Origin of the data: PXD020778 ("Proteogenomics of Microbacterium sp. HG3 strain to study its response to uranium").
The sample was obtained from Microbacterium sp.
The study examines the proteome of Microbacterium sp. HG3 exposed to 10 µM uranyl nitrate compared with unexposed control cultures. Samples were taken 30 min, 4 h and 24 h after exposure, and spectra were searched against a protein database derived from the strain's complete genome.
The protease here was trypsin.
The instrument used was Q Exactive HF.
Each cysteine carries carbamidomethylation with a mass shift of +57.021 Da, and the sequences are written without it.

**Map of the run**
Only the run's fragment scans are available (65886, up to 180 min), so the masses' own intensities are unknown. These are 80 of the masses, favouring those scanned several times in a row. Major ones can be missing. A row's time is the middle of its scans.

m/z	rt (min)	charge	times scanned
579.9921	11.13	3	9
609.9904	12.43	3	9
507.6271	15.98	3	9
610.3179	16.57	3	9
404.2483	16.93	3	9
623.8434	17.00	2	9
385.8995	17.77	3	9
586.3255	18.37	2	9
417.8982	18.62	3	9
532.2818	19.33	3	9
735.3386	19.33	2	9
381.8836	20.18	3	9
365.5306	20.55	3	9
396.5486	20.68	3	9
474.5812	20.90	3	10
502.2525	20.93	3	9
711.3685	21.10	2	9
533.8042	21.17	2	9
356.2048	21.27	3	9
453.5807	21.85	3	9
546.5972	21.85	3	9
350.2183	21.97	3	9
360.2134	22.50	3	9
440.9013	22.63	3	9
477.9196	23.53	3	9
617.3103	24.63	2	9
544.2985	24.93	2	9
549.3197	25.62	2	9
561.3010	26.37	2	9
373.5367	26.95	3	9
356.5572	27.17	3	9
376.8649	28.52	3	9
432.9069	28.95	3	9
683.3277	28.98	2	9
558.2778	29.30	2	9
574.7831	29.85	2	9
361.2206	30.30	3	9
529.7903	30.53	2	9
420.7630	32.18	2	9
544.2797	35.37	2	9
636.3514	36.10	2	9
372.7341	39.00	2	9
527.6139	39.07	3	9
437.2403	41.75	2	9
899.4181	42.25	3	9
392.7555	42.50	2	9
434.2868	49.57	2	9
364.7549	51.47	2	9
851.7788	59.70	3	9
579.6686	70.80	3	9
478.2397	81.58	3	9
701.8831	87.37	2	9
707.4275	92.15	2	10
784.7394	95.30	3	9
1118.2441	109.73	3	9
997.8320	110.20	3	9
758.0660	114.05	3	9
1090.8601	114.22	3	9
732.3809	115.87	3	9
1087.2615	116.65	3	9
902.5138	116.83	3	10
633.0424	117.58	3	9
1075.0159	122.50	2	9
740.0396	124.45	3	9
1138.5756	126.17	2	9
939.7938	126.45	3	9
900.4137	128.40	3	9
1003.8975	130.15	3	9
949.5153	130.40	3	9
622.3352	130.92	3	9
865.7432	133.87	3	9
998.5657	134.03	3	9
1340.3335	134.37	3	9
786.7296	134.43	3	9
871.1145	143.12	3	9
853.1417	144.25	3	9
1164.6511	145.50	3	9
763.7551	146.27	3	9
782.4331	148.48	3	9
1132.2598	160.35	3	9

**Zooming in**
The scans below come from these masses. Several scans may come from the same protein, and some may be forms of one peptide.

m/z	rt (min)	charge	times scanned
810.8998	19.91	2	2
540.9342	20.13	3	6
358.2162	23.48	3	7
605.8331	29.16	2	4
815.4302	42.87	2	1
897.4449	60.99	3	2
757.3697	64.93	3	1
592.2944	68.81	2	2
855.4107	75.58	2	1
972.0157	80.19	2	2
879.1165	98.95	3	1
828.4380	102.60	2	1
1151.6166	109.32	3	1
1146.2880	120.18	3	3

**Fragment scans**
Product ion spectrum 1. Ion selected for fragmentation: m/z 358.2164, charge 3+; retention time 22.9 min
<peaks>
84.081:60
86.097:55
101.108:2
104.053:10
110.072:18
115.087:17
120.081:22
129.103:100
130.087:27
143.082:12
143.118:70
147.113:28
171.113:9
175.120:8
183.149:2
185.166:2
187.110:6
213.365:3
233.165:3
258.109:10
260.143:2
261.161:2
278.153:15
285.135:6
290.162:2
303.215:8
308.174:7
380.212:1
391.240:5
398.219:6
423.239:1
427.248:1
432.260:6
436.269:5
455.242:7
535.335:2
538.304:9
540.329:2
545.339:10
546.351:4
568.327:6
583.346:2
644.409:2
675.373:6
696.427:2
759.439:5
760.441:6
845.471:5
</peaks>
Interpretation: VKGIHFLMK, secure, 99%
Protein: Dihydrolipoyl dehydrogenase (lpdA, A0ACD4B9U1, Microbacterium maritypicum)
Interpreted peaks: y1 (147.113), y2 (278.153), y3 (391.240), y4 (538.304), y7 (845.471), y7^2 (423.239), b5 (535.335), y1-18 (129.103), y1-17 (130.087), y2-18 (260.143), internal GIH (308.174), internal IHF (398.219), internal KGIH (436.269), internal GIHF (455.242), imm(K-17) (84.081), imm(L/I) (86.097), imm(K) (101.108), imm(M) (104.053), imm(H) (110.072), imm(F) (120.081)

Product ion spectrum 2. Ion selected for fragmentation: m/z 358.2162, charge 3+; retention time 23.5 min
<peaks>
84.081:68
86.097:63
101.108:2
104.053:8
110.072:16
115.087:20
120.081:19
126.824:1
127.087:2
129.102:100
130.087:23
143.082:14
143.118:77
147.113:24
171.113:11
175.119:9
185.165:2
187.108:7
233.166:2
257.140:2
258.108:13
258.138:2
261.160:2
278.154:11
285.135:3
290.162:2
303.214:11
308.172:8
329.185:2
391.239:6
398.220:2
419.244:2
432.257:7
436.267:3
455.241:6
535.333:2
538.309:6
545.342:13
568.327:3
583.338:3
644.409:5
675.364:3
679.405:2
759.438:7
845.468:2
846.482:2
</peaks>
The same precursor as scan 1. Shared peaks include scan 1's b5, y1, y2, y3, y4 and y7.
Interpretation: VKGIHFLMK, secure, 99%
Protein: Dihydrolipoyl dehydrogenase (lpdA, A0ACD4B9U1, Microbacterium maritypicum)
Interpreted peaks: y1 (147.113), y2 (278.154), y3 (391.239), y4 (538.309), y5 (675.364), y7 (845.468), b5 (535.333), y1-18 (129.102), y1-17 (130.087), internal GIH (308.172), internal IHF (398.220), internal KGIH (436.267), internal GIHF (455.241), imm(K-17) (84.081), imm(L/I) (86.097), imm(K) (101.108), imm(M) (104.053), imm(H) (110.072), imm(F) (120.081)

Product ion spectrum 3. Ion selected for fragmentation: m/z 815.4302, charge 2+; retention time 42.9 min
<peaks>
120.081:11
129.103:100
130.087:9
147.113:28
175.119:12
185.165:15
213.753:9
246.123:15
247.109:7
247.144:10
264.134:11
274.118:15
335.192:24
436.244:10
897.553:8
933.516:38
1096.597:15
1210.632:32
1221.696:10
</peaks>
Interpretation: QYKNYGVDILTSTK, probable, 90%
Protein: Dihydrolipoyl dehydrogenase (lpdA, A0ACD4B9U1, Microbacterium maritypicum)
Interpreted peaks: y1 (147.113), y3 (335.192), y4 (436.244), y9 (933.516), y10 (1096.597), y11 (1210.632), y1-18 (129.103), y1-17 (130.087), b2-18 (274.118), a2 (264.134)

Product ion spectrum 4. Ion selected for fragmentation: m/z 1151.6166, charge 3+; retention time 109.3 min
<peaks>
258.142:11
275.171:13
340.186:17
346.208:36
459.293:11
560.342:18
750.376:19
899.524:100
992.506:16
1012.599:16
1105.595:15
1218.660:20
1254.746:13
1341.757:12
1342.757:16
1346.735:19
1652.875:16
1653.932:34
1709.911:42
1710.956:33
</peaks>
Interpretation: LIADAEHLELIGAHM(+15.99)IGPDVSELLPELTLAQK, probable, 90%
Protein: Dihydrolipoyl dehydrogenase (lpdA, A0ACD4B9U1, Microbacterium maritypicum)
Interpreted peaks: y2 (275.171), y3 (346.208), y4 (459.293), y5 (560.342), y8 (899.524), y9 (1012.599), y11 (1254.746), y12 (1341.757), y16 (1709.911), b7 (750.376), b9 (992.506), b10 (1105.595), b11 (1218.660), b13 (1346.735), y2-17 (258.142), internal LPE (340.186), y12 13C (1342.757)

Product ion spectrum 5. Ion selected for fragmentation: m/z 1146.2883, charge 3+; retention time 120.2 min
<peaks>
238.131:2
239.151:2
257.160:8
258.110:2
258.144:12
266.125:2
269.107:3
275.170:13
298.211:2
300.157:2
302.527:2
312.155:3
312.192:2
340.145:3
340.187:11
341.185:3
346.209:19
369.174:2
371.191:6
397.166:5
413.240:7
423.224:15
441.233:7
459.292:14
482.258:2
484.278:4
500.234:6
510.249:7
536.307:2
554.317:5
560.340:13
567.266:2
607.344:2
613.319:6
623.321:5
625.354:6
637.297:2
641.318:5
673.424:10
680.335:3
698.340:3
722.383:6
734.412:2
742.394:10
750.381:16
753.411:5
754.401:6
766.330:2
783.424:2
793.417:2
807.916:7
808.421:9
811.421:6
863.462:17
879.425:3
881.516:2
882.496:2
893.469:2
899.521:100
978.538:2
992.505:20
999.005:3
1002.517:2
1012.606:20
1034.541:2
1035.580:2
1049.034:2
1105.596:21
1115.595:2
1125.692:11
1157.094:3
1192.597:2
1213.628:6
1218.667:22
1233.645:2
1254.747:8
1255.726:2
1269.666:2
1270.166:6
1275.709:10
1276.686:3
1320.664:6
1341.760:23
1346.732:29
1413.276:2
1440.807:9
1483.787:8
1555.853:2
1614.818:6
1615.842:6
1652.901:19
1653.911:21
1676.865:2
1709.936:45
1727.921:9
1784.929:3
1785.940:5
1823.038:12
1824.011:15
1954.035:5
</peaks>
Compared with scan 4, the neutral mass is about 15.98 Da lighter. The peaks in common include that scan's y3, y4, y5, y8, y9, y11, y12 and y16.
Interpretation: LIADAEHLELIGAHMIGPDVSELLPELTLAQK, secure, 99%
Protein: Dihydrolipoyl dehydrogenase (lpdA, A0ACD4B9U1, Microbacterium maritypicum)
Interpreted peaks: y2 (275.170), y3 (346.209), y4 (459.292), y5 (560.340), y6 (673.424), y8 (899.521), y9 (1012.606), y10 (1125.692), y11 (1254.747), y12 (1341.760), y13 (1440.807), y14 (1555.853), y15 (1652.901), y16 (1709.936), y17 (1823.038), y18 (1954.035), b3 (298.211), b4 (413.240), b5 (484.278), b6 (613.319), b7 (750.381), b8 (863.462), b9 (992.505), b10 (1105.596), b11 (1218.667), b12 (1275.709), b13 (1346.732), b14 (1483.787), b14^2 (742.394), b15 (1614.818), b15^2 (807.916), b16 (1727.921), b17 (1784.929), b19^2 (999.005), b24^2 (1269.666), y2-18 (257.160), y2-17 (258.144), y8-18 (881.516), y8-17 (882.496), b8-18^2 (423.224), a7 (722.383), internal ADA (258.110), internal GAH (266.125), internal HM (269.107), internal IAD (300.157), internal PDV (312.155), internal AHM (340.145), internal LPE (340.187), internal GPDV (369.174), internal IADA (371.191), internal GAHM (397.166), internal PELT (441.233), internal PELTL (554.317), internal PELTLA (625.354), internal PDVSEL (641.318), b15^2 13C (808.421), y15 13C (1653.911), b17 13C (1785.940)

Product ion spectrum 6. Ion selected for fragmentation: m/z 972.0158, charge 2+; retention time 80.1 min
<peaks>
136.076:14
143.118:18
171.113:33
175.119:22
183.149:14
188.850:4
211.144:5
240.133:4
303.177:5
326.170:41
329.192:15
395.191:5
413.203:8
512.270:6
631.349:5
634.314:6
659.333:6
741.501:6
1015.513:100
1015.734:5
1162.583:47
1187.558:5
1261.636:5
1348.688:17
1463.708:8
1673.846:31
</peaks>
Interpretation: AVVPLDSVFPQGVTTEQR, secure, 99%
Interpreted peaks: y1 (175.119), y2 (303.177), y5 (634.314), y9 (1015.513), y10 (1162.583), y12 (1348.688), y13 (1463.708), y15 (1673.846), b2 (171.113), a2 (143.118), internal PL-28 (183.149), internal PL (211.144), internal PLD (326.170), internal PLDS (413.203), internal PLDSV (512.270)

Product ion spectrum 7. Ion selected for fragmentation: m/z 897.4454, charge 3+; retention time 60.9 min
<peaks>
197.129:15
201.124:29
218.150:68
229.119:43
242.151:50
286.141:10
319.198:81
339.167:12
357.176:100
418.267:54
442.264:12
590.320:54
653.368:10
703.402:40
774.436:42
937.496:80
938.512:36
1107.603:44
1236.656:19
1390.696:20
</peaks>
Interpretation: GAIDIDDHM(+15.99)RTNVEGIYAIGDVTAK, probable, 90%
Protein: Dihydrolipoyl dehydrogenase (lpdA, A0ACD4B9U1, Microbacterium maritypicum)
Interpreted peaks: y2 (218.150), y3 (319.198), y4 (418.267), y6 (590.320), y7 (703.402), y8 (774.436), y9 (937.496), y11 (1107.603), y12 (1236.656), b3 (242.151), b4 (357.176), y2-17 (201.124), b4-18 (339.167), internal ID (229.119), internal VEG (286.141)

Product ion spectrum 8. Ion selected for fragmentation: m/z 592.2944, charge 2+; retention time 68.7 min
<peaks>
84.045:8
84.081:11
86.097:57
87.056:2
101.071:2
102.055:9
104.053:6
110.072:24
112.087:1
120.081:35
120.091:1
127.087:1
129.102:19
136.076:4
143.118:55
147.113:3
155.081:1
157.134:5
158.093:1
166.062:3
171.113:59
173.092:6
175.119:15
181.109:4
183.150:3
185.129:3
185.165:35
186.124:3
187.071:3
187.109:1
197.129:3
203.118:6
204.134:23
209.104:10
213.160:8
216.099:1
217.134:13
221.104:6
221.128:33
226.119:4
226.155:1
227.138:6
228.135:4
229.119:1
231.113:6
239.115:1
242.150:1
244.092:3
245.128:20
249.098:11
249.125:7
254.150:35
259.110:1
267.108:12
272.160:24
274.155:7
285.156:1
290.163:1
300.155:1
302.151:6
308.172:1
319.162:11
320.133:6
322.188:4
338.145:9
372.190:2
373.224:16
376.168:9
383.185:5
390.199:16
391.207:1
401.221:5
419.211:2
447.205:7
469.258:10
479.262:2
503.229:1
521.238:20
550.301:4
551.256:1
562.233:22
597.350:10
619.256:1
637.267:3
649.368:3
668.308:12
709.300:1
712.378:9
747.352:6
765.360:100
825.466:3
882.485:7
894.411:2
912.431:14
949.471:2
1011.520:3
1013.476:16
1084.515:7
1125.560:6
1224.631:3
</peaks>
Interpretation: VATFPFMAN(+0.98)GK, secure, 99%
Protein: Dihydrolipoyl dehydrogenase (lpdA, A0ACD4B9U1, Microbacterium maritypicum)
Interpreted peaks: y1 (147.113), y2 (204.134), y3 (319.162), y4 (390.199), y5 (521.238), y6 (668.308), y7 (765.360), y7^2 (383.185), y8 (912.431), y9 (1013.476), y10 (1084.515), b2 (171.113), b3 (272.160), y1-18 (129.102), y2-18 (186.124), y2-17 (187.109), y4-18 (372.190), b3-18 (254.150), b4-18 (401.221), a2 (143.118), internal AT-18 (155.081), internal AT (173.092), internal AN(+0.98) (187.071), internal FP-28 (217.134), internal TF-28 (221.128), internal TF-18 (231.113), internal AN(+0.98)G (244.092), internal FP (245.128), internal TF (249.125), internal PFM (376.168), internal PFMA (447.205), internal PFMAN(+0.98) (562.233), internal PFMAN(+0.98)G (619.256), imm(K-17) (84.081), imm(M) (104.053), imm(F) (120.081)

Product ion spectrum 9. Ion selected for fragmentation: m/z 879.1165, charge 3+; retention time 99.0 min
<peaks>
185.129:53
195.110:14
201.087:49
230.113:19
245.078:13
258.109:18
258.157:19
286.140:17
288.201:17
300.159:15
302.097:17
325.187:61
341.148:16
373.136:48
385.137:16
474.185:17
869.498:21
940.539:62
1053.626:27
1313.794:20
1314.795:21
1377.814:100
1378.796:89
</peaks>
Interpretation: ALDGEAVDESAAEPVQLAALM(+15.99)HLLR, uncertain, 45%; alternatively ALDGEAVEESAGEPVQLAALM(+15.99)HLLR, uncertain, 40%
The evidence is split between these peptides.
Interpreted peaks (first sequence): y2 (288.201), y7 (869.498), y8 (940.539), y9 (1053.626), y12 (1377.814), b2 (185.129), b3 (300.159), internal SAA (230.113), internal GEA (258.109), internal LDG (286.140), internal DGE (302.097), internal PVQ (325.187), internal DGEA (373.136)

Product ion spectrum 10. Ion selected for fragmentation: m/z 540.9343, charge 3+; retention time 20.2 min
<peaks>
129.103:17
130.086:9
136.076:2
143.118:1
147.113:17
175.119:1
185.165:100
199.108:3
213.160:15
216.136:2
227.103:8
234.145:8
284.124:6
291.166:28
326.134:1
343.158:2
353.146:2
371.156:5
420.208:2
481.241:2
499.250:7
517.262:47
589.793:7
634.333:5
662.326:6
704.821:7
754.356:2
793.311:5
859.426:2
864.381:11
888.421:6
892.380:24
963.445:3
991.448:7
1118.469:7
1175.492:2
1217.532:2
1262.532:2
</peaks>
Interpretation: LVDDYRGEGVPEGSK, secure, 99%
Interpreted peaks: y1 (147.113), y2 (234.145), y3 (291.166), y4 (420.208), y5 (517.262), y11^2 (589.793), y13^2 (704.821), y14^2 (754.356), b2 (213.160), y1-18 (129.103), y1-17 (130.086), y2-18 (216.136), y5-18 (499.250), a2 (185.165), internal PE-28 (199.108), internal PE (227.103), internal PEG (284.124), internal PEGS (371.156), imm(Y) (136.076)

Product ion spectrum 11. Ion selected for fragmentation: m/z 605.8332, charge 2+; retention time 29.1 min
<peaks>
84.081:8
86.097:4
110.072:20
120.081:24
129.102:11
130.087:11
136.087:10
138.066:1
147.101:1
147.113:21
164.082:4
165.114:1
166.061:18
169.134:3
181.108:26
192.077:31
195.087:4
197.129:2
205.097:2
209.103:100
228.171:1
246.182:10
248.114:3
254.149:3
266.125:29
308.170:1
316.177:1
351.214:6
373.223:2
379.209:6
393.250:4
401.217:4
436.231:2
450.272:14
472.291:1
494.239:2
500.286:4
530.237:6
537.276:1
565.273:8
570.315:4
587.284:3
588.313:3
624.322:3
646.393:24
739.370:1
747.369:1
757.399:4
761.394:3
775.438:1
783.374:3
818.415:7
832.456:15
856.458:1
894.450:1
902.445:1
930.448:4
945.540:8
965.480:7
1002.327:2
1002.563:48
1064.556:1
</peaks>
Interpretation: AHGLGEPVGFVK, secure, 99%
Protein: Dihydrolipoyl dehydrogenase (lpdA, A0ACD4B9U1, Microbacterium maritypicum)
Interpreted peaks: y1 (147.113), y2 (246.182), y3 (393.250), y4 (450.272), y6 (646.393), y7 (775.438), y8 (832.456), y9 (945.540), y10 (1002.563), y11^2 (570.315), b2 (209.103), b3 (266.125), b4 (379.209), b5 (436.231), b6 (565.273), b8 (761.394), b9 (818.415), b10 (965.480), b11 (1064.556), y1-18 (129.102), y1-17 (130.087), y2-18 (228.171), b3-18 (248.114), a2 (181.108), a4 (351.214), a6 (537.276), internal PV-28 (169.134), internal HG (195.087), internal PV (197.129), internal GF (205.097), internal PVG (254.149), internal HGL (308.170), internal PVGF (401.217), internal PVGFV (500.286), imm(K-17) (84.081), imm(L/I) (86.097), imm(H) (110.072), imm(F) (120.081)

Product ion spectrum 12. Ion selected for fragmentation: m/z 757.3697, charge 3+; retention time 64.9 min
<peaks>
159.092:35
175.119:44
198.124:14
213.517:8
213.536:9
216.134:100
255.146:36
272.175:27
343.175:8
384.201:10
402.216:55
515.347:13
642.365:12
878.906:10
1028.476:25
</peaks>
Interpretation: SKWIGSDEFWESSTDALRR, uncertain, 60%
Interpreted peaks: y1 (175.119), y4 (515.347), b2 (216.134), b3 (402.216), b2-18 (198.124), b3-18 (384.201), imm(W) (159.092)

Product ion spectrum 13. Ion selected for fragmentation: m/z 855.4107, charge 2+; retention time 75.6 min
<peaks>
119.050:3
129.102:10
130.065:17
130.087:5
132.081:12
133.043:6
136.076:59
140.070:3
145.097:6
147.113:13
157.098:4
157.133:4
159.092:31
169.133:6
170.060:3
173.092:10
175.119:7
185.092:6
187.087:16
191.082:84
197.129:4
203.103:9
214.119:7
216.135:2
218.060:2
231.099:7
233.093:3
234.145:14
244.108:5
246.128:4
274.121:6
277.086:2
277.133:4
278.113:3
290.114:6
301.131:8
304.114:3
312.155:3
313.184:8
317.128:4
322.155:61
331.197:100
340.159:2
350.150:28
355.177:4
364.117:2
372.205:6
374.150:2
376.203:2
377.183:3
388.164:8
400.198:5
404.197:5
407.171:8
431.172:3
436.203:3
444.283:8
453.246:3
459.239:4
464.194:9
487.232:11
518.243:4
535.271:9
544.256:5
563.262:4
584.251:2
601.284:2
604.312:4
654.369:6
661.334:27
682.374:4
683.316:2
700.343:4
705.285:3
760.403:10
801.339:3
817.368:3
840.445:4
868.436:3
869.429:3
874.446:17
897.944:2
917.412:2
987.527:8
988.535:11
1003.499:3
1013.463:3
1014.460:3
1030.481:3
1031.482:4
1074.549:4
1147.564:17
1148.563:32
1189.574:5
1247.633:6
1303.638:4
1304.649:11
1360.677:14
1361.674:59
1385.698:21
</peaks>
Interpretation: YWGGVCLNVGCIPSK, secure, 99%
Protein: Dihydrolipoyl dehydrogenase (lpdA, A0ACD4B9U1, Microbacterium maritypicum)
Interpreted peaks: y1 (147.113), y2 (234.145), y3 (331.197), y4 (444.283), y5 (604.312), y6 (661.334), y7 (760.403), y8 (874.446), y9 (987.527), y10 (1147.564), y12 (1303.638), y13 (1360.677), b2 (350.150), b3 (407.171), b4 (464.194), b5 (563.262), y1-18 (129.102), y1-17 (130.087), y2-18 (216.135), y3-18 (313.184), b6-18 (705.285), b9-18 (1031.482), a2 (322.155), internal GV (157.098), internal PS (185.092), internal NV (214.119), internal GC (218.060), internal WG (244.108), internal CL-28 (246.128), internal CL (274.121), internal WGG (301.131), internal GVC (317.128), internal GGVC (374.150), internal CLN (388.164), internal WGGV (400.198), internal NVGC (431.172), internal VCLN (487.232), imm(C(cam)) (133.043), imm(Y) (136.076), imm(W) (159.092)
Likely also present: TETDSLGSM(+15.99)EIPVDAYWGIHTAR, 3+, precursor 855.74. Ions: y1 (175.119), b2 (231.099), y6 (654.369), y7 (840.445), y9 (1074.549), y10 (1189.574), y12 (1385.698)

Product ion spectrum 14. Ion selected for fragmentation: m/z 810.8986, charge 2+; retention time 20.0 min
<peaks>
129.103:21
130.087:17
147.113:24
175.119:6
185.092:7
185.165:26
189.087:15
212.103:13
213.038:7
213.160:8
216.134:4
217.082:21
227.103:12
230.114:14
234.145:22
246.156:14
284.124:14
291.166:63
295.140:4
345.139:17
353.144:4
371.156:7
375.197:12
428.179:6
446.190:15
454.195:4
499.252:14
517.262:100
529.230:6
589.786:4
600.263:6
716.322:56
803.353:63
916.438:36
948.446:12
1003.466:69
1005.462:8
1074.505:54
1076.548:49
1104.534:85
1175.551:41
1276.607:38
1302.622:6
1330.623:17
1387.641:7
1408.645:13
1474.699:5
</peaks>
The same neutral mass as scan 10, at another charge and at about the same time. Shared peaks include scan 10's b2, y1, y2, y3, y5 and y11^2.
Interpretation: LVDDYRGEGVPEGSK, secure, 99%
Interpreted peaks: y1 (147.113), y2 (234.145), y3 (291.166), y5 (517.262), y11^2 (589.786), y13 (1408.645), b2 (213.160), b8 (948.446), b9 (1005.462), b10 (1104.534), b12 (1330.623), b13 (1387.641), b14 (1474.699), y1-18 (129.103), y1-17 (130.087), y2-18 (216.134), y5-18 (499.252), a2 (185.165), internal PE (227.103), internal PEG (284.124), internal PEGS (371.156)
Likely also present: SEQTTASLSPEDEAR, 2+, precursor 810.87. Ions: y1 (175.119), b2 (217.082), y2 (246.156), b3 (345.139), y3 (375.197), b4 (446.190), y6 (716.322), y7 (803.353), y8 (916.438), y9 (1003.466), y10 (1074.505), y11 (1175.551), y12 (1276.607)

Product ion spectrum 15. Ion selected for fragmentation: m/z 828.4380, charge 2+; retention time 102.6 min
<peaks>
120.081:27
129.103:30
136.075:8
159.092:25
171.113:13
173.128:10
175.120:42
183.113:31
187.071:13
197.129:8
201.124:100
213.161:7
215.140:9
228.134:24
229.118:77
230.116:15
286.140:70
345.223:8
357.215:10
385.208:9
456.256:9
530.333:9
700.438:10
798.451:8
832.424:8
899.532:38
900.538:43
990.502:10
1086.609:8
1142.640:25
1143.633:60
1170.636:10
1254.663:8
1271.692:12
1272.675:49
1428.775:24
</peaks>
Interpretation: VEGVEGWAQAVELLR, secure, 99%
Protein: Amino acid ABC transporter substrate-binding protein (F6W70_03280, A0AAD3ZYY4, Microbacterium maritypicum)
Interpreted peaks: y1 (175.120), y4 (530.333), y6 (700.438), y8 (899.532), y10 (1142.640), y11 (1271.692), b2 (229.118), b3 (286.140), b4 (385.208), y11-17 (1254.663), a2 (201.124), a4 (357.215), internal AV (171.113), internal EG (187.071), imm(W) (159.092), y8 13C (900.538)

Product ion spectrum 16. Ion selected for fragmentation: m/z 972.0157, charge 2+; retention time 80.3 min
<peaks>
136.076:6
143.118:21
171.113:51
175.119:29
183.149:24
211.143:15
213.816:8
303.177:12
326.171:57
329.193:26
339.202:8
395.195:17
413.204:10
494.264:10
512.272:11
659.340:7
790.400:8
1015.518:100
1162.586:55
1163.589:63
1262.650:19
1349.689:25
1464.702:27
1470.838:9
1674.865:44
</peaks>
The same precursor as scan 6 and at about the same time. Recurring here: scan 6's b2, y1, y2, y9 and y10.
Interpretation: AVVPLDSVFPQGVTTEQR, probable, 90%
Interpreted peaks: y1 (175.119), y2 (303.177), y7 (790.400), y9 (1015.518), y10 (1162.586), b2 (171.113), a2 (143.118), internal PL-28 (183.149), internal PL (211.143), internal PLD (326.171), internal PLDS (413.204), internal PLDSV (512.272), internal PLDSVF (659.340), y10 13C (1163.589)

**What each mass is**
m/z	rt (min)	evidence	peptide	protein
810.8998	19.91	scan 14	LVDDYRGEGVPEGSK	-
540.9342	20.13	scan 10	LVDDYRGEGVPEGSK	-
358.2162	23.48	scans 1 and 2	VKGIHFLMK	lpdA
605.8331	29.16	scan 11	AHGLGEPVGFVK	lpdA
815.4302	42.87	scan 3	QYKNYGVDILTSTK	lpdA
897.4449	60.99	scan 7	GAIDIDDHM(+15.99)RTNVEGIYAIGDVTAK	lpdA
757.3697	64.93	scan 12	SKWIGSDEFWESSTDALRR (uncertain)	-
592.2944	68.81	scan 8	VATFPFMAN(+0.98)GK	lpdA
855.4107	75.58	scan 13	YWGGVCLNVGCIPSK	lpdA
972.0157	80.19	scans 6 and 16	AVVPLDSVFPQGVTTEQR	-
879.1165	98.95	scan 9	ALDGEAVDESAAEPVQLAALM(+15.99)HLLR (only a guess)	-
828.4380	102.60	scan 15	VEGVEGWAQAVELLR	Amino acid ABC transporter substrate-binding protein (A0AAD3ZYY4)
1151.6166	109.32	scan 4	LIADAEHLELIGAHM(+15.99)IGPDVSELLPELTLAQK	lpdA
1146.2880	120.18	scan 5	LIADAEHLELIGAHMIGPDVSELLPELTLAQK	lpdA

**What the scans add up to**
- Scans 1, 2, 3, 4, 5, 7, 8, 11 and 13: 7 peptides of Dihydrolipoyl dehydrogenase (lpdA, A0ACD4B9U1, Microbacterium maritypicum). These scans cover residues 36-50, 94-102, 221-234, 290-314 and 375-429 of its 465 residues.